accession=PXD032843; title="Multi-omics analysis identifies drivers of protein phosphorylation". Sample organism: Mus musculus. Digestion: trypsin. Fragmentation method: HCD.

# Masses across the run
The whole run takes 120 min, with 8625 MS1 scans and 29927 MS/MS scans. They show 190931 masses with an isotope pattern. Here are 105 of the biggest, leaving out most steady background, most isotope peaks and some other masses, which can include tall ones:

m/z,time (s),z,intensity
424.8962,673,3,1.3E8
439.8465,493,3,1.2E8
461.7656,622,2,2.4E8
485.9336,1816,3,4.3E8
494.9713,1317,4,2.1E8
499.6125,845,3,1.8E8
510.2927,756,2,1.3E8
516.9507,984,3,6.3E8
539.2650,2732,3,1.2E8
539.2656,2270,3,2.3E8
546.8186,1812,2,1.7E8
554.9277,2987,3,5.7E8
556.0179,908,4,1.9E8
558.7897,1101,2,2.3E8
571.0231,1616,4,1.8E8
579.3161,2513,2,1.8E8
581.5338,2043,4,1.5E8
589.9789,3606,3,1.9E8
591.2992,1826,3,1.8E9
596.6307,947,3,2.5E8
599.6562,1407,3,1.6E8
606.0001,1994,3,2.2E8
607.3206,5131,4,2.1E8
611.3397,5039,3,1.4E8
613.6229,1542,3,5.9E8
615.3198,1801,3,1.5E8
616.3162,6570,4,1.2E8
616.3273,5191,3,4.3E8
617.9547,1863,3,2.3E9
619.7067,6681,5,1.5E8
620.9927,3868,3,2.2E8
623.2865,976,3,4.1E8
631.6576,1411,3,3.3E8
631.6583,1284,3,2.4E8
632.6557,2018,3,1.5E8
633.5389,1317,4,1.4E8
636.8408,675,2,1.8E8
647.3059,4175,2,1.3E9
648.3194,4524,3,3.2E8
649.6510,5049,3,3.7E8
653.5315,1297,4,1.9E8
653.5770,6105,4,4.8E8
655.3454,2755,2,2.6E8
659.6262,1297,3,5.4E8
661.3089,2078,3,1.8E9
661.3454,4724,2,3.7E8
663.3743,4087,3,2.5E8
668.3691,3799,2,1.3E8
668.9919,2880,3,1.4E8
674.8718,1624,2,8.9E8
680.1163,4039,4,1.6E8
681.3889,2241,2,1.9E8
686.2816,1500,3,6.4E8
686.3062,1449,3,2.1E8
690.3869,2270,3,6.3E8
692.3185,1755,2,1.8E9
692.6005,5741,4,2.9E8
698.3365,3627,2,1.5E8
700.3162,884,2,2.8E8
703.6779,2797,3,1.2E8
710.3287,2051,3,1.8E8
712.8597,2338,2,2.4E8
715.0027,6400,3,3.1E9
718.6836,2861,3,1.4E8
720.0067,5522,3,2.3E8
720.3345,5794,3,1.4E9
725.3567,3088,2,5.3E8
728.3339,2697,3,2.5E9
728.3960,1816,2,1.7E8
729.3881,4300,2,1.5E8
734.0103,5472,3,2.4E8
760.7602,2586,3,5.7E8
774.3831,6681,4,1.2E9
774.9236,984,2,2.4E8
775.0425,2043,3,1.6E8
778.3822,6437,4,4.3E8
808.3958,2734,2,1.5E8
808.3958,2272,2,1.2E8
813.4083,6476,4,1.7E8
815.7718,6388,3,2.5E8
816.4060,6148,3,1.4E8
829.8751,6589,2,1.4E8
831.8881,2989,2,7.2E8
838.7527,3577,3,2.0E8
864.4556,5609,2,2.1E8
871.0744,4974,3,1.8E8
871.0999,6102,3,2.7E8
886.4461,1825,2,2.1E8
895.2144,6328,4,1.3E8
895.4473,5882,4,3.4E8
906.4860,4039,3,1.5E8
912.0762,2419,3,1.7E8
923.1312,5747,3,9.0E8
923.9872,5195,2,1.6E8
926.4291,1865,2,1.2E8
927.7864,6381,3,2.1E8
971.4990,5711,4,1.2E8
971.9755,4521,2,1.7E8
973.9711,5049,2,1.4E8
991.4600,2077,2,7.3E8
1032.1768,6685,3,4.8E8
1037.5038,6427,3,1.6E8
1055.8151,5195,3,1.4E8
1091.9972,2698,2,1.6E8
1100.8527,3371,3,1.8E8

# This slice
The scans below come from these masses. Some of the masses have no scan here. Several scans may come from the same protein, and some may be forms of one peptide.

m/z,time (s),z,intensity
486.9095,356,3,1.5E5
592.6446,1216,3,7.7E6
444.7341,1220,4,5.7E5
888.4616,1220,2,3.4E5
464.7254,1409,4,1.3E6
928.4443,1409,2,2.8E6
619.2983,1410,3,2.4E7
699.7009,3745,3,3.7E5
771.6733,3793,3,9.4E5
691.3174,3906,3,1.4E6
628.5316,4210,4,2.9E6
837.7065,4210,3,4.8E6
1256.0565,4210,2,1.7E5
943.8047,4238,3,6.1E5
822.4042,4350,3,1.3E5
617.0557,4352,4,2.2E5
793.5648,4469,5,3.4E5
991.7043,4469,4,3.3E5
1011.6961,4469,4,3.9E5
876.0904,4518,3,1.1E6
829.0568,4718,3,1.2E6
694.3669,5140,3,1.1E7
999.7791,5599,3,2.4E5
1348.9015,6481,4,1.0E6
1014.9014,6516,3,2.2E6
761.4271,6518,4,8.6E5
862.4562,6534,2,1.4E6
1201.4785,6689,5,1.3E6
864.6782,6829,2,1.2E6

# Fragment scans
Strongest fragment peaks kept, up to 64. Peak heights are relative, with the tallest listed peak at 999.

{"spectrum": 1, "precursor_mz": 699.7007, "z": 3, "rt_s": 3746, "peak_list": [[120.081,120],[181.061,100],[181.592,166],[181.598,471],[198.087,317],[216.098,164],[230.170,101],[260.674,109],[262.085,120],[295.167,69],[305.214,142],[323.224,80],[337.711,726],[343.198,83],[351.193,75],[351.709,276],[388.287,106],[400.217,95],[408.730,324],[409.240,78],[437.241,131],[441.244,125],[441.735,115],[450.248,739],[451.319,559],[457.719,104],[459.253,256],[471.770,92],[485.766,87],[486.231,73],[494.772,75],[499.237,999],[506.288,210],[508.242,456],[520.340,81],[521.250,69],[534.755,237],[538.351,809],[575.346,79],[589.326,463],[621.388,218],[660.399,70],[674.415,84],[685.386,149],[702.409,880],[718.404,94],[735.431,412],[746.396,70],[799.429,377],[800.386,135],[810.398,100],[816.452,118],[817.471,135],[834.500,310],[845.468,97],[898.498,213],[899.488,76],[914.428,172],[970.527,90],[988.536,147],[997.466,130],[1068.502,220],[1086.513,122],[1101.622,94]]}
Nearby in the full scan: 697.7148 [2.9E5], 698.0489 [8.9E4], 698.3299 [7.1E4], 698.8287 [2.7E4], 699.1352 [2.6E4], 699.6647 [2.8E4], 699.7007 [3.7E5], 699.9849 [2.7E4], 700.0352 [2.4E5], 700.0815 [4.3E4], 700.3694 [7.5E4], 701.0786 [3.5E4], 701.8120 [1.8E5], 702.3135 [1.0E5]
Labelled peaks: 451.319 = y(1) +K[TMTpro], 538.351 = y(2) +S, 685.386 = y(3) +M[Oxidation], 343.198 = y(3)(2+), 799.429 = y(4) +N, 400.217 = y(4)(2+), 898.498 = y(5) +V, 506.288 = b(2) +[TMTpro]-SN, 800.386 = b(4) +T[Phospho]L, 914.428 = b(5) +N, 1086.513 = b(7) +TA, 520.340 = y(2)-H2O, 260.674 = y(2)-H2O(2+), 621.388 = y(3)-CH4SO, 735.431 = y(4)-CH4SO, 834.500 = y(5)-CH4SO, 441.244 = y(5)-NH3(2+), 589.326 = b(3)-H3PO4, 702.409 = b(4)-H3PO4, 816.452 = b(5)-H3PO4, 997.466 = b(6)-H2O, 988.536 = b(7)-H3PO4, 1068.502 = b(7)-H2O, 1101.622 = b(8)-H3PO4, 305.214 = tag ion
Proposed peptides:
  [TMTpro]-SNT[Phospho]LNTAIVNM[Oxidation]SK[TMTpro]	95%
Protein: Catenin alpha-3 (Ctnna3, Q65CL1)

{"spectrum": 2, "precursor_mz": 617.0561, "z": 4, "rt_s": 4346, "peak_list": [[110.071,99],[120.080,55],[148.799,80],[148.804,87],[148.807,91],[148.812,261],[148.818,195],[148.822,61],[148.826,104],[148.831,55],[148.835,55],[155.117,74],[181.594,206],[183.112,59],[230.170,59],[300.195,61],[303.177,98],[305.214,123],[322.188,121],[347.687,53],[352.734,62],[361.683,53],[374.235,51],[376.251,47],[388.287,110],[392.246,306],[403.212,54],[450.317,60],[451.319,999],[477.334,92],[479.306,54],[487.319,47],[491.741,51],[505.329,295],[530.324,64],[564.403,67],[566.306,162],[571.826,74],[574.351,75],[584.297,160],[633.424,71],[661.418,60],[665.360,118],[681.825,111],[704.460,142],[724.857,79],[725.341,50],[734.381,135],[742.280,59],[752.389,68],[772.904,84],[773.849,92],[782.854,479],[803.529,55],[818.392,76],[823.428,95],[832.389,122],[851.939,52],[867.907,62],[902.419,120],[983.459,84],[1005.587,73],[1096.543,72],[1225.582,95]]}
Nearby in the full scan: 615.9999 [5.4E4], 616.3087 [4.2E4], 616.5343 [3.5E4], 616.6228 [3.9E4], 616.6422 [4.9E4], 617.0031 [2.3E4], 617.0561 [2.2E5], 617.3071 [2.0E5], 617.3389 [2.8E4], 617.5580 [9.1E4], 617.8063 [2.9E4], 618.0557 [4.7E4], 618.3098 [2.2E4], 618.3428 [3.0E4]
Labelled peaks: 451.319 = y(1) +K[TMTpro], 564.403 = y(2) +L, 392.246 = b(1) +[TMTpro]-S, 505.329 = b(2) +I, 665.360 = b(3) +C[Carbamidomethyl], 752.389 = b(4) +S, 823.428 = b(5) +A, 983.459 = b(6) +C[Carbamidomethyl], 1096.543 = b(7) +L, 1225.582 = b(8) +E, 681.825 = b(9)(2+) +H, 725.341 = b(10)(2+) +S, 782.854 = b(11)(2+) +D, 832.389 = b(12)(2+) +V, 867.907 = b(13)(2+) +A, 633.424 = y(3)-H3PO4, 704.460 = y(4)-H3PO4, 352.734 = y(4)-H3PO4(2+), 803.529 = y(5)-H3PO4, 1005.587 = y(7)-H3PO4, 571.826 = y(8)-H3PO4(2+), 772.904 = y(11)-H3PO4(2+), 851.939 = y(13)-H3PO4(2+), 487.319 = b(2)-H2O, 734.381 = b(4)-H2O, 773.849 = b(11)-H2O(2+), 902.419 = b(14)-H3PO4(2+), 477.334 = a(2), 110.071 = imm(H), 305.214 = tag ion
Proposed peptides:
  [TMTpro]-SIC[Carbamidomethyl]SAC[Carbamidomethyl]LEHSDVAS[Phospho]LK[TMTpro]	99%
Protein: Catenin alpha-3 (Ctnna3, Q65CL1)

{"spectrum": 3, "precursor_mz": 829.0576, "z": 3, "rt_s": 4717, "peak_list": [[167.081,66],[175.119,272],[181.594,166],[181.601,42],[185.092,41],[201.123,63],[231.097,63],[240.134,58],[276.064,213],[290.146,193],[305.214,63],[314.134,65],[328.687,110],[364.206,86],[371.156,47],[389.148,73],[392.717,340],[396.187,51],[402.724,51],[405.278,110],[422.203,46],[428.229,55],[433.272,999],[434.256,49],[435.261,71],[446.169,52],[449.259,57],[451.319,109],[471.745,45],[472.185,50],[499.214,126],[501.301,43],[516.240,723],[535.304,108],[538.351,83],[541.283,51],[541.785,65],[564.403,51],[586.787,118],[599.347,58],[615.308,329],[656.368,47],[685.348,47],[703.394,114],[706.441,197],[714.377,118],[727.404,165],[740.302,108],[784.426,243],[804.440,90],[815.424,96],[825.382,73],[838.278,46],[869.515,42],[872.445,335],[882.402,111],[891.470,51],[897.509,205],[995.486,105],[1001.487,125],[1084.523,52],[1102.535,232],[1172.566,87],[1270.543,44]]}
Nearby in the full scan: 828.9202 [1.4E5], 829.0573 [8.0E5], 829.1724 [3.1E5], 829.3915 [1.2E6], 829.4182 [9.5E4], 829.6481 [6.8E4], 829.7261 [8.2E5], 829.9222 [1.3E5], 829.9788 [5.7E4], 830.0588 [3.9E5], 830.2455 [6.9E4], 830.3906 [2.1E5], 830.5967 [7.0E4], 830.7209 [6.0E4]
Labelled peaks: 175.119 = y(1) +R, 290.146 = y(2) +D, 516.240 = y(4) +PE, 615.308 = y(5) +V, 714.377 = y(6) +V, 815.424 = y(7) +T, 872.445 = y(8) +G, 1001.487 = y(9) +E, 1102.535 = y(10) +T, 433.272 = b(1) +[TMTpro]-Q, 825.382 = b(5), 882.402 = b(6) +G, 995.486 = b(7) +L, 1270.543 = b(9) +C[Carbamidomethyl]D, 499.214 = y(4)-NH3, 1084.523 = y(10)-H2O, 599.347 = b(3)-H3PO4, 656.368 = b(4)-H3PO4, 727.404 = b(5)-H3PO4, 784.426 = b(6)-H3PO4, 897.509 = b(7)-H3PO4, 1172.566 = b(9)-H3PO4, 405.278 = a(1), 201.123 = TV internal, 231.097 = TE internal, 276.064 = C[Carbamidomethyl]D internal, 389.148 = LC[Carbamidomethyl]D internal, 446.169 = GLC[Carbamidomethyl]D internal, 305.214 = tag ion
Proposed peptides:
  [TMTpro]-QPS[Phospho]GAGLC[Carbamidomethyl]DITEGTVVPEDR	99%
Protein: Syntaxin-binding protein 5 (Stxbp5, Q8K400)

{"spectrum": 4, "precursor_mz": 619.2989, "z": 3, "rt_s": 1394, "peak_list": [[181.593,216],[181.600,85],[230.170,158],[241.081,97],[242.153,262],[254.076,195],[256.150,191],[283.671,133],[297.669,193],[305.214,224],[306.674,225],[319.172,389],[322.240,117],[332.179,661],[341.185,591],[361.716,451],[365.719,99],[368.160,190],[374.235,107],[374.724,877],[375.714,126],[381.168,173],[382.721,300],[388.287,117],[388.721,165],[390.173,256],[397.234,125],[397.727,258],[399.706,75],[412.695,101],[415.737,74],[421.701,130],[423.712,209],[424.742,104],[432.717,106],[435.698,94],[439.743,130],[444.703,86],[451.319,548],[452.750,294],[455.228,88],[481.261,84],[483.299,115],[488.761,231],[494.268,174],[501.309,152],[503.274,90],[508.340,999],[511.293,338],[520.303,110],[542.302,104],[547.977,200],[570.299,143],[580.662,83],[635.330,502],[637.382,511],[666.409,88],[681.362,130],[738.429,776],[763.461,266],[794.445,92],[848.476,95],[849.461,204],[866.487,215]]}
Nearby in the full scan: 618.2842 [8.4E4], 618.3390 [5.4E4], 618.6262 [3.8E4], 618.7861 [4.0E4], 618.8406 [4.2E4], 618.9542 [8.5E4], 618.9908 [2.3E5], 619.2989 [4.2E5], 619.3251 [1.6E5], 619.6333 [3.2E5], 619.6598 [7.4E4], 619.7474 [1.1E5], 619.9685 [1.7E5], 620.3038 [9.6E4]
Labelled peaks: 451.319 = y(1) +K[TMTpro], 508.340 = y(2) +G, 637.382 = y(3) +E, 738.429 = y(4) +T, 866.487 = y(5) +Q, 848.476 = y(5)-H2O, 849.461 = y(5)-NH3, 424.742 = y(5)-H2O(2+), 511.293 = b(2)-H3PO4, 256.150 = b(2)-H3PO4(2+), 306.674 = b(3)-H3PO4(2+), 390.173 = b(4)-H3PO4(2+), 305.214 = tag ion
Proposed peptides:
  [TMTpro]-S[Phospho]HTS[Phospho]IQTEGK[TMTpro]	85%
  [TMTpro]-S[Phospho]HT[Phospho]SIQTEGK[TMTpro]	10%
Protein: Catenin alpha-3 (Ctnna3, Q65CL1)

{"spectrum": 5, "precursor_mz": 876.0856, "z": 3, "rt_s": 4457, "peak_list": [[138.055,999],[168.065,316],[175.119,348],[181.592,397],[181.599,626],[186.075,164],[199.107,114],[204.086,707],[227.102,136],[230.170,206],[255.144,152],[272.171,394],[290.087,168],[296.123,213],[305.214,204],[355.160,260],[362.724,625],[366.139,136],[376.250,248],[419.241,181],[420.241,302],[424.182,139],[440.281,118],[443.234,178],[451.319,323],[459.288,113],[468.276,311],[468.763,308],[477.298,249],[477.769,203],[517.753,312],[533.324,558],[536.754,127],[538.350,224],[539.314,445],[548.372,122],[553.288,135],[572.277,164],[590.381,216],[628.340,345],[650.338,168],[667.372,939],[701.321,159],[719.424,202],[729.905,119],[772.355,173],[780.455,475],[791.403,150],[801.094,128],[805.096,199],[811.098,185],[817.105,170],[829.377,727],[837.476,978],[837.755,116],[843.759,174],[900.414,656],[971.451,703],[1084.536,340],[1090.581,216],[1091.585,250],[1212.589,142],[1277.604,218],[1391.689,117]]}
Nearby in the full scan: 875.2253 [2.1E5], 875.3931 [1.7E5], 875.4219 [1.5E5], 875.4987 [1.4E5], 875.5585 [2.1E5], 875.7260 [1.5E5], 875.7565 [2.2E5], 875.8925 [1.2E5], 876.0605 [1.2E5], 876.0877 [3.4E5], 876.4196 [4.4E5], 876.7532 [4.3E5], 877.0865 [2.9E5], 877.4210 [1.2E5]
Labelled peaks: 175.119 = y(1) +R, 272.171 = y(2) +P, 443.234 = y(5) +GGG, 572.277 = y(6) +E, 701.321 = y(7) +E, 772.355 = y(8) +A, 829.377 = y(9) +G, 900.414 = y(10) +A, 971.451 = y(11) +A, 1084.536 = y(12) +L, 1212.589 = y(13) +Q, 468.276 = b(1) +[TMTpro]-Y, 539.314 = b(2) +A, 667.372 = b(3) +Q, 780.455 = b(4) +L, 837.476 = b(5) +G, 255.144 = y(2)-NH3, 1090.581 = b(8)-H3PO4, 440.281 = a(1), 199.107 = PE-CO internal, 227.102 = PE internal, 355.160 = PEQ internal, 305.214 = tag ion, 1091.585 = b(8)-H3PO4+i
Proposed peptides:
  [TMTpro]-YAQLGPSS[Phospho]PEQLAAGAEEGGGPR	75%
  [TMTpro]-YAQLGPS[Phospho]SPEQLAAGAEEGGGPR	25%
Protein: Transcriptional regulator protein Pur-beta (Purb, O35295)

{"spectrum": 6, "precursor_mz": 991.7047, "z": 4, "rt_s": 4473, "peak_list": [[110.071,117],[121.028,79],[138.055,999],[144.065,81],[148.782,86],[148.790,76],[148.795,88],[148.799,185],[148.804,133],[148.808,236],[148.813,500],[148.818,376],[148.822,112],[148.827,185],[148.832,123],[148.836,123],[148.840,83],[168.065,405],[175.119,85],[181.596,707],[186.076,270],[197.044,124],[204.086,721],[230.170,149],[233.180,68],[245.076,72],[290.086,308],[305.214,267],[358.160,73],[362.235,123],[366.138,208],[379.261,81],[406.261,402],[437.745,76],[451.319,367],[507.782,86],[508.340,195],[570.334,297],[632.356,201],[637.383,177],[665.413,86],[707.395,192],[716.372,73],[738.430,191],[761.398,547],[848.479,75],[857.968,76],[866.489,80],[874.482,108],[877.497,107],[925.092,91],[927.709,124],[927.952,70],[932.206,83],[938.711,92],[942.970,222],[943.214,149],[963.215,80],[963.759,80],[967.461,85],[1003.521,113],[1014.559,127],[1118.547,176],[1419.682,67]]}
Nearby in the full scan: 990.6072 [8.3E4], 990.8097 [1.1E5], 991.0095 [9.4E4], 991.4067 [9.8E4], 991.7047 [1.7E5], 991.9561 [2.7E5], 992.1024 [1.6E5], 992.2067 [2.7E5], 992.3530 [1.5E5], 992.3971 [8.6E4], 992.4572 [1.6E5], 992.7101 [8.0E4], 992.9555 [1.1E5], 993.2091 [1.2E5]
Labelled peaks: 451.319 = y(1) +K[TMTpro], 508.340 = y(2) +G, 637.383 = y(3) +E, 738.430 = y(4) +T, 866.489 = y(5) +Q, 406.261 = b(1) +[TMTpro]-T, 632.356 = b(3) +PE, 761.398 = b(4) +E, 874.482 = b(5) +L, 1003.521 = b(6) +E, 1118.547 = b(7) +D, 1419.682 = b(10) +VSD, 848.479 = y(5)-H2O, 358.160 = LED internal, 110.071 = imm(H), 305.214 = tag ion
Proposed peptides:
  [TMTpro]-TPEELEDVSDLEDDHEVRSHT[Phospho]S[Phospho]IQTEGK[TMTpro]	30%
  [TMTpro]-TPEELEDVSDLEDDHEVRS[Phospho]HT[Phospho]SIQTEGK[TMTpro]	25%
  [TMTpro]-TPEELEDVSDLEDDHEVRS[Phospho]HTS[Phospho]IQTEGK[TMTpro]	25%
  [TMTpro]-TPEELEDVS[Phospho]DLEDDHEVRS[Phospho]HTSIQTEGK[TMTpro]	5%
Protein: Catenin alpha-3 (Ctnna3, Q65CL1)

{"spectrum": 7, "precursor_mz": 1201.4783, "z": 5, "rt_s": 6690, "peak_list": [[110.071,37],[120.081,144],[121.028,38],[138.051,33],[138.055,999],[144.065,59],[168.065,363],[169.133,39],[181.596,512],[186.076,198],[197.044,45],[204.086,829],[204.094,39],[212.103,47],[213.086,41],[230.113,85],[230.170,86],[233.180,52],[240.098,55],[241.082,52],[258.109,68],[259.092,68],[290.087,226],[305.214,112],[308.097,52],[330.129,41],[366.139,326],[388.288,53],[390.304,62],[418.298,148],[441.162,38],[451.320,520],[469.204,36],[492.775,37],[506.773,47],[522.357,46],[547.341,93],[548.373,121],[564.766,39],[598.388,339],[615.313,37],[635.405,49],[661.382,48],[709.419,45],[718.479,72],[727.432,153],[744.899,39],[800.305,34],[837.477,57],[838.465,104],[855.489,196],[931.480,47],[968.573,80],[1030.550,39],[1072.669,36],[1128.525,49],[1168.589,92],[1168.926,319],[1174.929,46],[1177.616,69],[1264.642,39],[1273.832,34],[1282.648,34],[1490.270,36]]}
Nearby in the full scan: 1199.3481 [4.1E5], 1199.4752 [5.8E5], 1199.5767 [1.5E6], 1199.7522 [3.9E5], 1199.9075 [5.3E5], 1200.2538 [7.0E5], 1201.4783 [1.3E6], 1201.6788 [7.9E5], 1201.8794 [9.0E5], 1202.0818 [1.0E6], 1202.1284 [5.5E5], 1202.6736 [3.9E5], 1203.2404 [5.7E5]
Labelled peaks: -
Proposed peptides: no peptide assigned

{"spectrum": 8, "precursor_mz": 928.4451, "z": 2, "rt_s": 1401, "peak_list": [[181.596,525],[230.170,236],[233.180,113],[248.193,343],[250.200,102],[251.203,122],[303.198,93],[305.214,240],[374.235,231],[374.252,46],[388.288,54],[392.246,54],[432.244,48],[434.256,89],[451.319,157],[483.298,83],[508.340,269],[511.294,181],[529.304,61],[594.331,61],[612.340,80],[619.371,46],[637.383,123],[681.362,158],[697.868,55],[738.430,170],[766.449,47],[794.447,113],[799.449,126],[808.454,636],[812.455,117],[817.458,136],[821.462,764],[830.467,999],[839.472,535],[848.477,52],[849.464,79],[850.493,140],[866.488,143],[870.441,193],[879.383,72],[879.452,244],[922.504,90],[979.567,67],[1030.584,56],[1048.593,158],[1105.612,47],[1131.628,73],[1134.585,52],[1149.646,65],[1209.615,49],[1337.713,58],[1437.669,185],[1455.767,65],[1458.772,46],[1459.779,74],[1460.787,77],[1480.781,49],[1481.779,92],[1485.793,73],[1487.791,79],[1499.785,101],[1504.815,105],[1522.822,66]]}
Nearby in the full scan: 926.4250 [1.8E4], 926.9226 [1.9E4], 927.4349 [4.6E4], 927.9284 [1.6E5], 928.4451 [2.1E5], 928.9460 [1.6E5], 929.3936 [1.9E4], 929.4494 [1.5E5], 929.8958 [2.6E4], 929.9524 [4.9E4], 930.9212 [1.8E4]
Same neutral mass as scan 4, in a different charge state and at about the same time. A modification may sit on another residue here, which would move the fragments between the two sites. The peaks in common include scan 4's y(1), y(2), y(3), y(4) and y(5).
Labelled peaks: 451.319 = y(1) +K[TMTpro], 508.340 = y(2) +G, 637.383 = y(3) +E, 738.430 = y(4) +T, 866.488 = y(5) +Q, 979.567 = y(6) +I, 392.246 = b(1) +[TMTpro]-S, 529.304 = b(2) +H, 619.371 = y(3)-H2O, 848.477 = y(5)-H2O, 849.464 = y(5)-NH3, 1048.593 = y(7)-H3PO4, 511.294 = b(2)-H2O, 612.340 = b(3)-H3PO4, 879.452 = precursor-H3PO4(2+), 305.214 = tag ion
Proposed peptides:
  [TMTpro]-SHT[Phospho]S[Phospho]IQTEGK[TMTpro]	80%
  [TMTpro]-S[Phospho]HTS[Phospho]IQTEGK[TMTpro]	15%
Protein: Catenin alpha-3 (Ctnna3, Q65CL1)

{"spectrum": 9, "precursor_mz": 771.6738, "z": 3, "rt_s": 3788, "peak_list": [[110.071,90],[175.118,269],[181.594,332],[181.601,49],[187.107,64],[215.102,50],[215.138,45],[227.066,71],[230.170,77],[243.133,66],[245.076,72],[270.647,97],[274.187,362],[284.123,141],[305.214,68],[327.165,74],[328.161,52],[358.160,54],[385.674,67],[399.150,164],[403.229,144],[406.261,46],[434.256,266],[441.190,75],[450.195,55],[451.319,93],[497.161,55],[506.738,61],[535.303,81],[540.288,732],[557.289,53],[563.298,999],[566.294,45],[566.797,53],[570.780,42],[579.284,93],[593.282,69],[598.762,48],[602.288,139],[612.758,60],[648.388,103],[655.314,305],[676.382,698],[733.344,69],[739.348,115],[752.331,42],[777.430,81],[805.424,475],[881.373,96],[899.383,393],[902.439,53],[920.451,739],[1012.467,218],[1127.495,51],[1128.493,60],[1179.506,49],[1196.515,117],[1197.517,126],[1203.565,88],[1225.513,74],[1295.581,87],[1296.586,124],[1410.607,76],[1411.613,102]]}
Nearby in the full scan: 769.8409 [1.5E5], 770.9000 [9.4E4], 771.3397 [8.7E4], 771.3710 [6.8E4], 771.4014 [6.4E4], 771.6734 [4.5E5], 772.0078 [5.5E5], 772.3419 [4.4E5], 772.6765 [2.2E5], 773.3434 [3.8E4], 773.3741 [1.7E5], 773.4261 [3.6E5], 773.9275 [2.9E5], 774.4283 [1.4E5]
Labelled peaks: 175.118 = y(1) +R, 274.187 = y(2) +V, 403.229 = y(3) +E, 540.288 = y(4) +H, 270.647 = y(4)(2+), 655.314 = y(5) +D, 328.161 = y(5)(2+), 385.674 = y(6)(2+) +D, 899.383 = y(7) +E, 450.195 = y(7)(2+), 1012.467 = y(8) +L, 506.738 = y(8)(2+), 1127.495 = y(9) +D, 434.256 = b(1) +[TMTpro]-E, 563.298 = b(2) +E, 676.382 = b(3) +L, 805.424 = b(4) +E, 920.451 = b(5) +D, 752.331 = y(6)-H2O, 881.373 = y(7)-H2O, 441.190 = y(7)-H2O(2+), 1196.515 = y(10)-H3PO4, 598.762 = y(10)-H3PO4(2+), 1295.581 = y(11)-H3PO4, 1410.607 = y(12)-H3PO4, 902.439 = b(5)-H2O, 1203.565 = b(8)-H3PO4, 406.261 = a(1), 535.303 = a(2), 648.388 = a(3), 777.430 = a(4), 187.107 = DV-CO internal, 215.102 = DV internal, 215.138 = EL-CO internal, 227.066 = ED-H2O internal, 243.133 = EL internal, 245.076 = ED internal, 358.160 = LED internal, 497.161 = EDDH internal, 110.071 = imm(H), 305.214 = tag ion, 1128.493 = y(9)+i, 1197.517 = y(10)-H3PO4+i, 1296.586 = y(11)-H3PO4+i, 1411.613 = y(12)-H3PO4+i
Proposed peptides:
  [TMTpro]-EELEDVS[Phospho]DLEDDHEVR	99%
Protein: Catenin alpha-3 (Ctnna3, Q65CL1)

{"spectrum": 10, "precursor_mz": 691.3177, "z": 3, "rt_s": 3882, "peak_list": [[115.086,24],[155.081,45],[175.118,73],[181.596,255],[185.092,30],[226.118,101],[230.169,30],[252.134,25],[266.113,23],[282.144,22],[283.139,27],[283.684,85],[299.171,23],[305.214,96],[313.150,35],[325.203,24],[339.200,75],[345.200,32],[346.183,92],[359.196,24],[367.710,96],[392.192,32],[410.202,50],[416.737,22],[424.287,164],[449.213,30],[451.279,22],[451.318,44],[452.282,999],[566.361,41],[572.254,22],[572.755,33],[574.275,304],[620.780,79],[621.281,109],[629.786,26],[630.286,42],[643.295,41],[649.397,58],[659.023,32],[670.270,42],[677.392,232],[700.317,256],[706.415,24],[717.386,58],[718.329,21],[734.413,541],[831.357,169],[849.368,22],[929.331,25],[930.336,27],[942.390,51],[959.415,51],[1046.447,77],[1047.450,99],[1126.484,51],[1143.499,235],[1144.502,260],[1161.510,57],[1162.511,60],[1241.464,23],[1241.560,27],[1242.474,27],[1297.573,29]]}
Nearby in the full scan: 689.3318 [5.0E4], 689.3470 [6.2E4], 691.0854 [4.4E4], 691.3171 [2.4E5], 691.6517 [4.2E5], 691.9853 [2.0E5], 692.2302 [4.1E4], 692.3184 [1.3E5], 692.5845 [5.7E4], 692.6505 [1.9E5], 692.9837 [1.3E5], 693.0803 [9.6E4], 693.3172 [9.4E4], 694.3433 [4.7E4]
Labelled peaks: 175.118 = y(1) +R, 346.183 = y(3) +GN, 574.275 = y(5) +PM, 929.331 = y(8) +MGS[Phospho], 452.282 = b(1) +[TMTpro]-F, 677.392 = b(3) +PQ, 734.413 = b(4) +G, 643.295 = y(6)-H3PO4, 700.317 = y(7)-H3PO4, 831.357 = y(8)-H3PO4, 959.415 = y(9)-H3PO4, 1046.447 = y(10)-H3PO4, 1143.499 = y(11)-H3PO4, 572.254 = y(11)-H3PO4(2+), 620.780 = y(12)-H3PO4(2+), 1297.573 = y(13)-H3PO4, 717.386 = b(4)-NH3, 424.287 = a(1), 649.397 = a(3), 706.415 = a(4), 155.081 = GP internal, 185.092 = PS internal, 226.118 = PQ internal, 252.134 = GPP internal, 282.144 = PPS internal, 283.139 = PQG internal, 313.150 = PSQ internal, 410.202 = PPSQ internal, 305.214 = tag ion, 621.281 = y(12)-H3PO4(2+)+i, 930.336 = y(8)+i, 1047.450 = y(10)-H3PO4+i, 1144.502 = y(11)-H3PO4+i
Proposed peptides:
  [TMTpro]-FPQGPPSQMGS[Phospho]PMGNR	99%
Protein: Paraspeckle component 1 (Pspc1, Q8R326)

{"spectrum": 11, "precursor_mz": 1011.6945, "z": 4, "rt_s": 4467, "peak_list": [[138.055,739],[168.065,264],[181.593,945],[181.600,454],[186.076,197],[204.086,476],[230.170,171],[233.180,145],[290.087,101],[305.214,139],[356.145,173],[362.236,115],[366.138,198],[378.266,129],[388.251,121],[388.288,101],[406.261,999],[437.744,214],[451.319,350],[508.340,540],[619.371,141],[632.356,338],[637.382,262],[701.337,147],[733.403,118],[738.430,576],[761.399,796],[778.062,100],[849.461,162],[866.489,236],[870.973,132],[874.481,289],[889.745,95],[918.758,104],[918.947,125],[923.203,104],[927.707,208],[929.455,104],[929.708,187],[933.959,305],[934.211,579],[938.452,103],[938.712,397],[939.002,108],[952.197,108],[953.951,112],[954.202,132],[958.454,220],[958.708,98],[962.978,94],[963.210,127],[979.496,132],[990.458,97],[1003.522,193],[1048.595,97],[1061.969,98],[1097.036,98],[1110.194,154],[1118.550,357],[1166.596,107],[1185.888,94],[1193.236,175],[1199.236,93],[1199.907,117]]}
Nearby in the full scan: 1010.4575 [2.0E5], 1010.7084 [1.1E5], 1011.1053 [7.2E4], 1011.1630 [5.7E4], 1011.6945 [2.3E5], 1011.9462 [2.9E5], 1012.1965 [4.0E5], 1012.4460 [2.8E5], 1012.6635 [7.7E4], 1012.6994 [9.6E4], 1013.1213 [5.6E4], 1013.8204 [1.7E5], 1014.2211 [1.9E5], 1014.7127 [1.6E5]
Labelled peaks: 451.319 = y(1) +K[TMTpro], 508.340 = y(2) +G, 637.382 = y(3) +E, 738.430 = y(4) +T, 866.489 = y(5) +Q, 406.261 = b(1) +[TMTpro]-T, 632.356 = b(3) +PE, 761.399 = b(4) +E, 874.481 = b(5) +L, 1003.522 = b(6) +E, 1118.550 = b(7) +D, 619.371 = y(3)-H2O, 849.461 = y(5)-NH3, 1048.595 = y(7)-H3PO4, 378.266 = a(1), 733.403 = a(4), 356.145 = PEE internal, 305.214 = tag ion
Proposed peptides:
  [TMTpro]-TPEELEDVS[Phospho]DLEDDHEVRS[Phospho]HTS[Phospho]IQTEGK[TMTpro]	45%
  [TMTpro]-TPEELEDVS[Phospho]DLEDDHEVRSHT[Phospho]S[Phospho]IQTEGK[TMTpro]	35%
  [TMTpro]-TPEELEDVS[Phospho]DLEDDHEVRS[Phospho]HT[Phospho]SIQTEGK[TMTpro]	5%
Protein: Catenin alpha-3 (Ctnna3, Q65CL1)

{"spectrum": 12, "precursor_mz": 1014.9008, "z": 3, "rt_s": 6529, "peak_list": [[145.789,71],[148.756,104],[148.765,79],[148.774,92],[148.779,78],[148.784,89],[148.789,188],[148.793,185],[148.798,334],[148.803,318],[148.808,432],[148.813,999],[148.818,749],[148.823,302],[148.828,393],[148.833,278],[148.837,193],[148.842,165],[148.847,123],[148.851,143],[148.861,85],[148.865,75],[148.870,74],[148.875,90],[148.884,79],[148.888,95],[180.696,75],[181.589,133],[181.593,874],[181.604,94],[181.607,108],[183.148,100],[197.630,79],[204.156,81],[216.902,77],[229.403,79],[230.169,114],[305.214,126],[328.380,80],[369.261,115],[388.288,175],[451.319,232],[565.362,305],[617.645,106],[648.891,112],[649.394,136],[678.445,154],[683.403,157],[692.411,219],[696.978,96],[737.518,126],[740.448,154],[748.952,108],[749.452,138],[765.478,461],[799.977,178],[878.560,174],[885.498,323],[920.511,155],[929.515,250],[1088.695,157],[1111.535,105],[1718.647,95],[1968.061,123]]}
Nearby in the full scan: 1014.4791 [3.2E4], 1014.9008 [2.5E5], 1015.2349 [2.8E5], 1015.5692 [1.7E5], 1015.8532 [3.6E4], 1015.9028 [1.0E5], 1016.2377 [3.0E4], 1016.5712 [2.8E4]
Labelled peaks: 451.319 = y(1) +K[TMTpro], 565.362 = y(2) +N, 678.445 = y(3) +L, 765.478 = y(4) +S, 878.560 = y(5) +L, 1088.695 = y(7) +PL, 737.518 = b(1) +[TMTpro]-K[TMTpro], 369.261 = b(1)(2+), 648.891 = b(6)-H3PO4(2+), 692.411 = b(7)-H3PO4(2+), 748.952 = b(8)-H3PO4(2+), 885.498 = b(11)-H3PO4(2+), 305.214 = tag ion, 649.394 = b(6)-H3PO4(2+)+i, 749.452 = b(8)-H3PO4(2+)+i
Proposed peptides:
  [TMTpro]-K[TMTpro]LS[Phospho]FTESLTGDSPLLSLNK[TMTpro]	50%
  [TMTpro]-K[TMTpro]LSFT[Phospho]ESLTGDSPLLSLNK[TMTpro]	40%
  [TMTpro]-K[TMTpro]LSFTES[Phospho]LTGDSPLLSLNK[TMTpro]	5%
Protein: Nuclear factor NF-kappa-B p105 subunit (Nfkb1, P25799)

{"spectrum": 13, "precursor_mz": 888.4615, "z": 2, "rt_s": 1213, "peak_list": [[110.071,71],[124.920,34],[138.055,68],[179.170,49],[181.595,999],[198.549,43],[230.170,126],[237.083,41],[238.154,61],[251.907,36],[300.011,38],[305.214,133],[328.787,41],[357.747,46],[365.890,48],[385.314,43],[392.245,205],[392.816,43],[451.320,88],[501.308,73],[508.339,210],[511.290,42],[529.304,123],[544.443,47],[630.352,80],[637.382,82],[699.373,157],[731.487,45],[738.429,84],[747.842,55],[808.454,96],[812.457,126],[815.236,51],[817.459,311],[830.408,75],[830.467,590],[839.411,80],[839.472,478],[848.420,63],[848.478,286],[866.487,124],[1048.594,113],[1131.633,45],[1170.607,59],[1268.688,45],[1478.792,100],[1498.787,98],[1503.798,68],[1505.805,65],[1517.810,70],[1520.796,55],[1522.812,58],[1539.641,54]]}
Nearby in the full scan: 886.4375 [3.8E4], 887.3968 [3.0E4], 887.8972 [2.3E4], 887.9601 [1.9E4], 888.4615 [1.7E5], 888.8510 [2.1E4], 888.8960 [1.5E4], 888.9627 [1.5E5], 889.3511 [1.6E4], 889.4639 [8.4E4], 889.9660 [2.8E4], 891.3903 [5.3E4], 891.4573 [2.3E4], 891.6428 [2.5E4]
Compared with scan 4, the neutral mass is about 79.97 Da lighter. Recurring here: that scan's y(1), y(2), y(3), y(4) and y(5).
Labelled peaks: 451.320 = y(1) +K[TMTpro], 508.339 = y(2) +G, 637.382 = y(3) +E, 738.429 = y(4) +T, 866.487 = y(5) +Q, 392.245 = b(1) +[TMTpro]-S, 529.304 = b(2) +H, 630.352 = b(3) +T, 848.478 = y(5)-H2O, 1048.594 = y(7)-H3PO4, 511.290 = b(2)-H2O, 699.373 = b(4)-H3PO4, 812.457 = b(5)-H3PO4, 1170.607 = b(8)-H3PO4, 501.308 = a(2), 839.472 = precursor-H3PO4(2+), 110.071 = imm(H), 305.214 = tag ion
Proposed peptides:
  [TMTpro]-SHTS[Phospho]IQTEGK[TMTpro]	98%
Protein: Catenin alpha-3 (Ctnna3, Q65CL1)

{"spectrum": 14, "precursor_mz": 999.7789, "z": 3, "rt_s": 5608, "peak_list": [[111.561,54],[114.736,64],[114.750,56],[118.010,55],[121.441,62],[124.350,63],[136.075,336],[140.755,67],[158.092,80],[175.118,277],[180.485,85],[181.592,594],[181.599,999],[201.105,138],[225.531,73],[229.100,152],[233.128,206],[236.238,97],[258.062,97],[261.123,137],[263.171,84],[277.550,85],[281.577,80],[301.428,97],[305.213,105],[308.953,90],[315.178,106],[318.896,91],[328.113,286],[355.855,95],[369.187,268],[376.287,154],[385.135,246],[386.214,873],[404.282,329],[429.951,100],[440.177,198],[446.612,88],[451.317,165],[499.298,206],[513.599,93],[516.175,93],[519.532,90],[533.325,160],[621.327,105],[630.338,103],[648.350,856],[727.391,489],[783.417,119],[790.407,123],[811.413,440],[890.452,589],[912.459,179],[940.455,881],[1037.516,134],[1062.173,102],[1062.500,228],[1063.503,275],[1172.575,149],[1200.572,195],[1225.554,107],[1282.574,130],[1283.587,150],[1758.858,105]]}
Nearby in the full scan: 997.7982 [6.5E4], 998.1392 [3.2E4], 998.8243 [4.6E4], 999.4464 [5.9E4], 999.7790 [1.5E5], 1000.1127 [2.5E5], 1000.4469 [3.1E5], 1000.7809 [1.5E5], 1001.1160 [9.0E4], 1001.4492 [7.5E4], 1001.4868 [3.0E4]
Labelled peaks: 175.118 = y(1) +R, 386.214 = y(3) +PN, 499.298 = y(4) +L, 630.338 = y(5) +M, 727.391 = y(6) +P, 890.452 = y(7) +Y, 1062.500 = y(9) +GD, 1225.554 = y(10) +Y, 1282.574 = y(11) +G, 404.282 = b(1) +[TMTpro]-V, 533.325 = b(2) +E, 648.350 = b(3) +D, 811.413 = b(4) +Y, 940.455 = b(5) +E, 1037.516 = b(6) +P, 1200.572 = b(7) +Y, 158.092 = y(1)-NH3, 369.187 = y(3)-NH3, 376.287 = a(1), 783.417 = a(4), 912.459 = a(5), 1172.575 = a(7), 201.105 = PM-CO internal, 229.100 = PM internal, 233.128 = PY-CO internal, 261.123 = PY internal, 328.113 = PDD internal, 385.135 = PDDG internal, 516.175 = PDDGM internal, 136.075 = imm(Y), 305.213 = tag ion, 1063.503 = y(9)+i, 1283.587 = y(11)+i
Proposed peptides:
  [TMTpro]-VEDYEPYPDDGMGYGDYPMLPNR	99%
Protein: NADH dehydrogenase [ubiquinone] 1 beta subcomplex subunit 8, mitochondrial (Ndufb8, Q9D6J5)

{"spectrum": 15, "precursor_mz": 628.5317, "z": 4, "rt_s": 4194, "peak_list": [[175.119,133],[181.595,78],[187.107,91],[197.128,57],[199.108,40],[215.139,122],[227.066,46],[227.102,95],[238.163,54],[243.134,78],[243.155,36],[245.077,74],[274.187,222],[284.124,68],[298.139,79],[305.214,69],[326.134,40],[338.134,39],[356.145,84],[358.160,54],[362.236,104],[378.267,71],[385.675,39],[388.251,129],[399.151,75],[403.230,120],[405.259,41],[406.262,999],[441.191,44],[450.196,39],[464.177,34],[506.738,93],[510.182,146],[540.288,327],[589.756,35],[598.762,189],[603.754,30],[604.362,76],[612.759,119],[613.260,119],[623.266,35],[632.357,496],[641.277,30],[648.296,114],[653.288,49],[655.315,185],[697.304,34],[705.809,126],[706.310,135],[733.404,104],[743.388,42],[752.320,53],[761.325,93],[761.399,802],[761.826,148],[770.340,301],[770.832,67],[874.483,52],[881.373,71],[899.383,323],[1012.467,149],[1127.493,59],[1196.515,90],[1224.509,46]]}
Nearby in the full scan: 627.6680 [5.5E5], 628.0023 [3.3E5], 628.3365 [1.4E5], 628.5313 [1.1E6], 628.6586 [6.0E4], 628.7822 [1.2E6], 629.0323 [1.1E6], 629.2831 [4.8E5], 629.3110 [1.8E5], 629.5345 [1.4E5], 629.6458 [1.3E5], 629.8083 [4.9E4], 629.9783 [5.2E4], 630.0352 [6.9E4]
Compared with scan 9, this peptide measures about 198.10 Da heavier. The peaks in common include scan 9's y(4), y(5), y(6)(2+), y(7), y(7)(2+), y(8), y(8)(2+) and y(9). Shifted by that mass: that scan's b(1) to 632.357 (b(3) here), b(2) to 761.399 (b(4) here), b(3) to 874.483 (b(5) here).
Labelled peaks: 175.119 = y(1) +R, 274.187 = y(2) +V, 403.230 = y(3) +E, 540.288 = y(4) +H, 655.315 = y(5) +D, 770.340 = y(6) +D, 385.675 = y(6)(2+), 899.383 = y(7) +E, 450.196 = y(7)(2+), 1012.467 = y(8) +L, 506.738 = y(8)(2+), 1127.493 = y(9) +D, 406.262 = b(1) +[TMTpro]-T, 632.357 = b(3) +PE, 761.399 = b(4) +E, 874.483 = b(5) +L, 881.373 = y(7)-H2O, 441.191 = y(7)-H2O(2+), 1196.515 = y(10)-H3PO4, 598.762 = y(10)-H3PO4(2+), 648.296 = y(11)-H3PO4(2+), 705.809 = y(12)-H3PO4(2+), 743.388 = b(4)-H2O, 378.267 = a(1), 604.362 = a(3), 733.404 = a(4), 199.108 = PE-CO internal, 215.139 = EL-CO internal, 227.066 = ED-H2O internal, 227.102 = PE internal, 243.134 = EL internal, 245.077 = ED internal, 338.134 = PEE-H2O internal, 356.145 = PEE internal, 358.160 = LED internal, 305.214 = tag ion, 706.310 = y(12)-H3PO4(2+)+i
Proposed peptides:
  [TMTpro]-TPEELEDVS[Phospho]DLEDDHEVR	99%
Protein: Catenin alpha-3 (Ctnna3, Q65CL1)

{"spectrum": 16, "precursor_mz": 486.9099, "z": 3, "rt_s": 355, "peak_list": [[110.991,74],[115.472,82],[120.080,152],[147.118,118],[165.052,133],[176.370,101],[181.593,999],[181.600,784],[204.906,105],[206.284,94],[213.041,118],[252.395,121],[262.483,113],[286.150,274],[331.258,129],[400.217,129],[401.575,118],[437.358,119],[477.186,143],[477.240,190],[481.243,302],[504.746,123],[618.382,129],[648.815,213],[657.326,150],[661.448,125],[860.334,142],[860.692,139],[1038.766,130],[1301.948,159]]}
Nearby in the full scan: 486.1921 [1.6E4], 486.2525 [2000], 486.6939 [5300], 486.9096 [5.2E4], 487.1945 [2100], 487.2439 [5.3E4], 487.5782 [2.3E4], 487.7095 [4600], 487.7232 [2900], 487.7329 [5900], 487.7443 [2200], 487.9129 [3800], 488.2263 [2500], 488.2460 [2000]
Labelled peaks: -
Proposed peptides: unknown

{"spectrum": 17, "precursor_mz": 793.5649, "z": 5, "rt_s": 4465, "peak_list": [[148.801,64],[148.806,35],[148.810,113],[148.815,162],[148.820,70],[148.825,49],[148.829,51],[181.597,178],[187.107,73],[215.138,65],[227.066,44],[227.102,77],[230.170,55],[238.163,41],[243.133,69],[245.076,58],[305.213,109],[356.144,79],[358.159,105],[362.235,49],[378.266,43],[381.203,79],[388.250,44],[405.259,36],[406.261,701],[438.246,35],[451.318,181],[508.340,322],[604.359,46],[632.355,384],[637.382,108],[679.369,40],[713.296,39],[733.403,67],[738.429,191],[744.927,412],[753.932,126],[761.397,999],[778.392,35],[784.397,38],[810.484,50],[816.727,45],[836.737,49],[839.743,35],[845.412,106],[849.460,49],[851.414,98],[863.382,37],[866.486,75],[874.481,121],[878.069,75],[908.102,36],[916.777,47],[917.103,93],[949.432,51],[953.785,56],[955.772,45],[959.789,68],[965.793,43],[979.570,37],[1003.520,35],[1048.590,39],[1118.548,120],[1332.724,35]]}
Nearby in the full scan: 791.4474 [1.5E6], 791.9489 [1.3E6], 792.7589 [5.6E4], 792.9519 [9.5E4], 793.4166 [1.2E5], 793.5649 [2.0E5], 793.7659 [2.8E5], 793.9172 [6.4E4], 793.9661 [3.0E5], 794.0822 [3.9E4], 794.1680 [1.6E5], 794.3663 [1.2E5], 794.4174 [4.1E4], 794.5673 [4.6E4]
Labelled peaks: 451.318 = y(1) +K[TMTpro], 508.340 = y(2) +G, 637.382 = y(3) +E, 738.429 = y(4) +T, 866.486 = y(5) +Q, 979.570 = y(6) +I, 406.261 = b(1) +[TMTpro]-T, 632.355 = b(3) +PE, 761.397 = b(4) +E, 874.481 = b(5) +L, 1003.520 = b(6) +E, 1118.548 = b(7) +D, 849.460 = y(5)-NH3, 1048.590 = y(7)-H3PO4, 378.266 = a(1), 604.359 = a(3), 733.403 = a(4), 215.138 = EL-CO internal, 227.066 = ED-H2O internal, 227.102 = PE internal, 243.133 = EL internal, 245.076 = ED internal, 356.144 = PEE internal, 358.159 = LED internal, 713.296 = PEELED internal, 305.213 = tag ion
Proposed peptides:
  [TMTpro]-TPEELEDVS[Phospho]DLEDDHEVRSHTS[Phospho]IQTEGK[TMTpro]	25%
  [TMTpro]-TPEELEDVSDLEDDHEVRS[Phospho]HTS[Phospho]IQTEGK[TMTpro]	25%
  [TMTpro]-TPEELEDVS[Phospho]DLEDDHEVRS[Phospho]HTSIQTEGK[TMTpro]	15%
  [TMTpro]-TPEELEDVSDLEDDHEVRSHT[Phospho]S[Phospho]IQTEGK[TMTpro]	10%
Protein: Catenin alpha-3 (Ctnna3, Q65CL1), if the peptide is right

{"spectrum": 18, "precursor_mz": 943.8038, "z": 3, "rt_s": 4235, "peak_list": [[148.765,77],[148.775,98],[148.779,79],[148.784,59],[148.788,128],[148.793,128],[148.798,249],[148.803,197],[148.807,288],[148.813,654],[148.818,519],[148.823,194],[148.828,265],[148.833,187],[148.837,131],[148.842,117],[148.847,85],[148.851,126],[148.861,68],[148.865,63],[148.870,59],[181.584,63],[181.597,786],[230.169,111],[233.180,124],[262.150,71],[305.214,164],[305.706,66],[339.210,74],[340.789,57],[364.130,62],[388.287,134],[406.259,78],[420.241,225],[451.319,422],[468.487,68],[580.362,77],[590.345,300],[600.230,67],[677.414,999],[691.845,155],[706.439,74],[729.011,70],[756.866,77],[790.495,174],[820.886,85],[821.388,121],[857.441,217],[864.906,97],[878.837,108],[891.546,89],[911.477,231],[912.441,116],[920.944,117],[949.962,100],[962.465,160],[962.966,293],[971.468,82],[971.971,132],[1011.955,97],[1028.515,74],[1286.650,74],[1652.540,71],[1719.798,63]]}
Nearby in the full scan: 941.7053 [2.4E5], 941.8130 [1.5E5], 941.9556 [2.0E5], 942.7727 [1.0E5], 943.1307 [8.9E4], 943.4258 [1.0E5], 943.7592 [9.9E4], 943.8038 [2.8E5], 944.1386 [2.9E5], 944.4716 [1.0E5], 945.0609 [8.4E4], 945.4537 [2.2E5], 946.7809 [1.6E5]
Labelled peaks: 451.319 = y(1) +K[TMTpro], 580.362 = y(2) +E, 677.414 = y(3) +P, 339.210 = y(3)(2+), 790.495 = y(4) +L, 891.546 = y(5) +T, 420.241 = b(1) +[TMTpro]-D, 691.845 = b(7)-H3PO4(2+), 820.886 = b(9)-H3PO4(2+), 920.944 = b(11)-H3PO4(2+), 971.468 = b(12)-H3PO4(2+), 305.214 = tag ion, 821.388 = b(9)-H3PO4(2+)+i, 971.971 = b(12)-H3PO4(2+)+i
Proposed peptides:
  [TMTpro]-DC[Carbamidomethyl]AK[TMTpro]S[Phospho]DDEESLTLPEK[TMTpro]	98%
Protein: Nuclear factor NF-kappa-B p105 subunit (Nfkb1, P25799)

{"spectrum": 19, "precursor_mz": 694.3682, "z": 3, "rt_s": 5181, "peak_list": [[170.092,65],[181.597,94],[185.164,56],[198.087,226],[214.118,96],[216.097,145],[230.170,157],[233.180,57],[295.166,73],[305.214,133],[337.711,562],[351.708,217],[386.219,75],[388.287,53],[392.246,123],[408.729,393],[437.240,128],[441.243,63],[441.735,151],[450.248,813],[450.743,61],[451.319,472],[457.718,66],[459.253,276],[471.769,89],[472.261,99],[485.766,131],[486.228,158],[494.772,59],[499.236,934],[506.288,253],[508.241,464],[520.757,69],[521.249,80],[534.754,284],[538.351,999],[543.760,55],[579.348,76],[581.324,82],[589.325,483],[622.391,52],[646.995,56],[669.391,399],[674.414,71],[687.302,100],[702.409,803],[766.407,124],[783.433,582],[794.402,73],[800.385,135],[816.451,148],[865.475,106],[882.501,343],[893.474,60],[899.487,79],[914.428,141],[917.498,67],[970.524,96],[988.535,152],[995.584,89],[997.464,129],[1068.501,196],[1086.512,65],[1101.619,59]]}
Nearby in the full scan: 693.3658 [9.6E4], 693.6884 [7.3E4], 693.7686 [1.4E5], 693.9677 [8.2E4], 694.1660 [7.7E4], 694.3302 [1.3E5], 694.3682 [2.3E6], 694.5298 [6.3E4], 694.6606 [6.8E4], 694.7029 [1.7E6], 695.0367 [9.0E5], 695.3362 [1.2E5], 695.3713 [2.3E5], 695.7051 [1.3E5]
Compared with scan 1, the neutral mass is about 16.00 Da lighter. Recurring here: that scan's b(2), b(4), b(5), b(7), y(1) and y(2). Moved by the same mass: that scan's y(3) to 669.391, y(4) to 783.433, y(5) to 882.501.
Labelled peaks: 451.319 = y(1) +K[TMTpro], 538.351 = y(2) +S, 669.391 = y(3) +M, 783.433 = y(4) +N, 882.501 = y(5) +V, 995.584 = y(6) +I, 392.246 = b(1) +[TMTpro]-S, 506.288 = b(2) +N, 687.302 = b(3) +T[Phospho], 800.385 = b(4) +L, 914.428 = b(5) +N, 1086.512 = b(7) +TA, 766.407 = y(4)-NH3, 865.475 = y(5)-NH3, 589.325 = b(3)-H3PO4, 702.409 = b(4)-H3PO4, 816.451 = b(5)-H3PO4, 917.498 = b(6)-H3PO4, 997.464 = b(6)-H2O, 988.535 = b(7)-H3PO4, 1068.501 = b(7)-H2O, 1101.619 = b(8)-H3PO4, 198.087 = NT-H2O internal, 214.118 = VN internal, 216.097 = NT internal, 305.214 = tag ion
Proposed peptides:
  [TMTpro]-SNT[Phospho]LNTAIVNMSK[TMTpro]	99%
Protein: Catenin alpha-3 (Ctnna3, Q65CL1)

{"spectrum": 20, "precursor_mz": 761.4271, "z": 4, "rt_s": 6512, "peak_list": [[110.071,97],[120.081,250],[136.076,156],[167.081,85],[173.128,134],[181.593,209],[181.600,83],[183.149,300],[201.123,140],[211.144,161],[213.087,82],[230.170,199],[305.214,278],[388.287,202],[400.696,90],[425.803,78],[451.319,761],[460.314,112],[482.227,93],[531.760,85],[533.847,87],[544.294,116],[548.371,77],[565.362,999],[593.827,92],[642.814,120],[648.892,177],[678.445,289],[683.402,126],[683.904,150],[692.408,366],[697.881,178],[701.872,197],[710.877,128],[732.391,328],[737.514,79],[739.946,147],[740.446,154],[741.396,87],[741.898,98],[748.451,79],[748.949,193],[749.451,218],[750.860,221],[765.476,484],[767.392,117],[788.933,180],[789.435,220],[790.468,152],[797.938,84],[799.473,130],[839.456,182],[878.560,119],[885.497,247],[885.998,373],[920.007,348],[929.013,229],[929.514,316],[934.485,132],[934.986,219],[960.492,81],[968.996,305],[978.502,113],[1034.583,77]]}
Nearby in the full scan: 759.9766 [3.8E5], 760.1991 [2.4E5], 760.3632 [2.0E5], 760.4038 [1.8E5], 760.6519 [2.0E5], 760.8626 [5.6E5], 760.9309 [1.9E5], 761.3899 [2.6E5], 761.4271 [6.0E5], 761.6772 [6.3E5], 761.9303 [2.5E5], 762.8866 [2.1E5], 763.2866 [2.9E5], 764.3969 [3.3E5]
Labelled peaks: 451.319 = y(1) +K[TMTpro], 565.362 = y(2) +N, 678.445 = y(3) +L, 765.476 = y(4) +S, 878.560 = y(5) +L, 737.514 = b(1) +[TMTpro]-K[TMTpro], 425.803 = b(2)(2+) +L, 697.881 = b(6)(2+), 741.396 = b(7)(2+) +S, 797.938 = b(8)(2+) +L, 934.485 = b(11)(2+) +TGD, 748.451 = y(4)-NH3, 460.314 = b(3)-H3PO4(2+), 533.847 = b(4)-H3PO4(2+), 648.892 = b(6)-H3PO4(2+), 692.408 = b(7)-H3PO4(2+), 732.391 = b(7)-H2O(2+), 748.949 = b(8)-H3PO4(2+), 788.933 = b(8)-H2O(2+), 799.473 = b(9)-H3PO4(2+), 839.456 = b(9)-H2O(2+), 885.497 = b(11)-H3PO4(2+), 929.013 = b(12)-H3PO4(2+), 968.996 = b(12)-H2O(2+), 173.128 = SL-CO internal, 183.149 = PL-CO internal, 201.123 = SL internal, 211.144 = PL internal, 120.081 = imm(F), 305.214 = tag ion, 741.898 = b(7)(2+)+i, 749.451 = b(8)-H3PO4(2+)+i, 789.435 = b(8)-H2O(2+)+i, 885.998 = b(11)-H3PO4(2+)+i, 929.514 = b(12)-H3PO4(2+)+i, 934.986 = b(11)(2+)+i
Proposed peptides:
  [TMTpro]-K[TMTpro]LS[Phospho]FTESLTGDSPLLSLNK[TMTpro]	99%
Protein: Nuclear factor NF-kappa-B p105 subunit (Nfkb1, P25799)

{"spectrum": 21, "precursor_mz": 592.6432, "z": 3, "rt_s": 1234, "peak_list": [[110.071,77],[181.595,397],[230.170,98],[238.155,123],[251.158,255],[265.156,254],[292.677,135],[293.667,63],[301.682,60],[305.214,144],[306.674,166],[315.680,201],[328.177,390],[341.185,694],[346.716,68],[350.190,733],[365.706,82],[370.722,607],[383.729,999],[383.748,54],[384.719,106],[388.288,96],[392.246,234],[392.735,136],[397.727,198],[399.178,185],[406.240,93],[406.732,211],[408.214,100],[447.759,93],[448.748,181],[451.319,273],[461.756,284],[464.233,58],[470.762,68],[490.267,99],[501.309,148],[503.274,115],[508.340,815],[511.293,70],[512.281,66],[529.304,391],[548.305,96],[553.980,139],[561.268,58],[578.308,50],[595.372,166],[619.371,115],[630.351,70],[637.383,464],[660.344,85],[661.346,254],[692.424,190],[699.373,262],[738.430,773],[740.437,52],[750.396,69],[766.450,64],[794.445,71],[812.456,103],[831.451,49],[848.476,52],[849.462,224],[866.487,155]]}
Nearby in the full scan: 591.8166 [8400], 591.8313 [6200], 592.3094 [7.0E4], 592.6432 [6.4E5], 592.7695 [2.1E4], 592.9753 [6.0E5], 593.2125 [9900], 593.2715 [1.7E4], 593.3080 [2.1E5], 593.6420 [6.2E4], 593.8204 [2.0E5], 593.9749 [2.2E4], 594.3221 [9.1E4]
Same neutral mass as scan 13, at another charge and at about the same time. Shared peaks include that scan's b(1), b(2), b(3), y(1), y(2), y(3), y(4) and y(5).
Labelled peaks: 451.319 = y(1) +K[TMTpro], 508.340 = y(2) +G, 637.383 = y(3) +E, 738.430 = y(4) +T, 866.487 = y(5) +Q, 392.246 = b(1) +[TMTpro]-S, 529.304 = b(2) +H, 265.156 = b(2)(2+), 630.351 = b(3) +T, 315.680 = b(3)(2+), 399.178 = b(4)(2+) +S[Phospho], 619.371 = y(3)-H2O, 848.476 = y(5)-H2O, 849.462 = y(5)-NH3, 511.293 = b(2)-H2O, 306.674 = b(3)-H2O(2+), 699.373 = b(4)-H3PO4, 350.190 = b(4)-H3PO4(2+), 812.456 = b(5)-H3PO4, 406.732 = b(5)-H3PO4(2+), 470.762 = b(6)-H3PO4(2+), 561.268 = b(7)-H2O(2+), 501.309 = a(2), 110.071 = imm(H), 305.214 = tag ion
Proposed peptides:
  [TMTpro]-SHTS[Phospho]IQTEGK[TMTpro]	95%
Protein: Catenin alpha-3 (Ctnna3, Q65CL1)

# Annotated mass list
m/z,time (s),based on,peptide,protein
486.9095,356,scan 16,no label,-
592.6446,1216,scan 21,[TMTpro]-SHTS[Phospho]IQTEGK[TMTpro],Ctnna3
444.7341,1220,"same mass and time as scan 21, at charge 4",[TMTpro]-SHTS[Phospho]IQTEGK[TMTpro],Ctnna3
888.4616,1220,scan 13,[TMTpro]-SHTS[Phospho]IQTEGK[TMTpro],Ctnna3
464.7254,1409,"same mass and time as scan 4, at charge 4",[TMTpro]-S[Phospho]HTS[Phospho]IQTEGK[TMTpro] (site uncertain),Ctnna3
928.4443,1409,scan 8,[TMTpro]-SHT[Phospho]S[Phospho]IQTEGK[TMTpro] (site uncertain),Ctnna3
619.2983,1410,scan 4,[TMTpro]-S[Phospho]HTS[Phospho]IQTEGK[TMTpro] (site uncertain),Ctnna3
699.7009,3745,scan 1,[TMTpro]-SNT[Phospho]LNTAIVNM[Oxidation]SK[TMTpro],Ctnna3
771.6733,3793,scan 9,[TMTpro]-EELEDVS[Phospho]DLEDDHEVR,Ctnna3
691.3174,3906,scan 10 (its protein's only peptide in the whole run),[TMTpro]-FPQGPPSQMGS[Phospho]PMGNR,Pspc1 (rests on one peptide)
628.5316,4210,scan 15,[TMTpro]-TPEELEDVS[Phospho]DLEDDHEVR,Ctnna3
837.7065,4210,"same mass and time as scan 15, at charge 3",[TMTpro]-TPEELEDVS[Phospho]DLEDDHEVR,Ctnna3
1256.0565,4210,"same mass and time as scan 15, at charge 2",[TMTpro]-TPEELEDVS[Phospho]DLEDDHEVR,Ctnna3
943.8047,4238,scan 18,[TMTpro]-DC[Carbamidomethyl]AK[TMTpro]S[Phospho]DDEESLTLPEK[TMTpro],Nfkb1
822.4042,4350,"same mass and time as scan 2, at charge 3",[TMTpro]-SIC[Carbamidomethyl]SAC[Carbamidomethyl]LEHSDVAS[Phospho]LK[TMTpro],Ctnna3
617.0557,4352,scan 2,[TMTpro]-SIC[Carbamidomethyl]SAC[Carbamidomethyl]LEHSDVAS[Phospho]LK[TMTpro],Ctnna3
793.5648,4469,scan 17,[TMTpro]-TPEELEDVS[Phospho]DLEDDHEVRSHTS[Phospho]IQTEGK[TMTpro] (only a guess),"Ctnna3, if the peptide is right"
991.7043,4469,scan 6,[TMTpro]-TPEELEDVSDLEDDHEVRSHT[Phospho]S[Phospho]IQTEGK[TMTpro] (site uncertain),Ctnna3
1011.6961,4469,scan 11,[TMTpro]-TPEELEDVS[Phospho]DLEDDHEVRS[Phospho]HTS[Phospho]IQTEGK[TMTpro] (site uncertain),Ctnna3
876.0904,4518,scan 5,[TMTpro]-YAQLGPSS[Phospho]PEQLAAGAEEGGGPR (site uncertain),Purb
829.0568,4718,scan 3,[TMTpro]-QPS[Phospho]GAGLC[Carbamidomethyl]DITEGTVVPEDR,Stxbp5
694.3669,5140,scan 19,[TMTpro]-SNT[Phospho]LNTAIVNMSK[TMTpro],Ctnna3
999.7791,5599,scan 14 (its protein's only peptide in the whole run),[TMTpro]-VEDYEPYPDDGMGYGDYPMLPNR,Ndufb8 (rests on one peptide)
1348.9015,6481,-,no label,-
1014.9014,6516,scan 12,[TMTpro]-K[TMTpro]LS[Phospho]FTESLTGDSPLLSLNK[TMTpro] (site uncertain),Nfkb1
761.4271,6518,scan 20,[TMTpro]-K[TMTpro]LS[Phospho]FTESLTGDSPLLSLNK[TMTpro],Nfkb1
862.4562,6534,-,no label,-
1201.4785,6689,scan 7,no label,-
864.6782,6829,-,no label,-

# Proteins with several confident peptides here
- Scans 1, 2, 4, 6, 8, 9, 11, 13, 15, 19 and 21: 6 peptides of Catenin alpha-3 (Ctnna3, Q65CL1). These scans cover residues 220-235, 356-368 and 629-656 of its 895 residues. Scan 17 may belong here too.
- Scans 12, 18 and 20: 2 peptides of Nuclear factor NF-kappa-B p105 subunit (Nfkb1, P25799). These scans cover residues 443-458 and 938-956 of its 971 residues.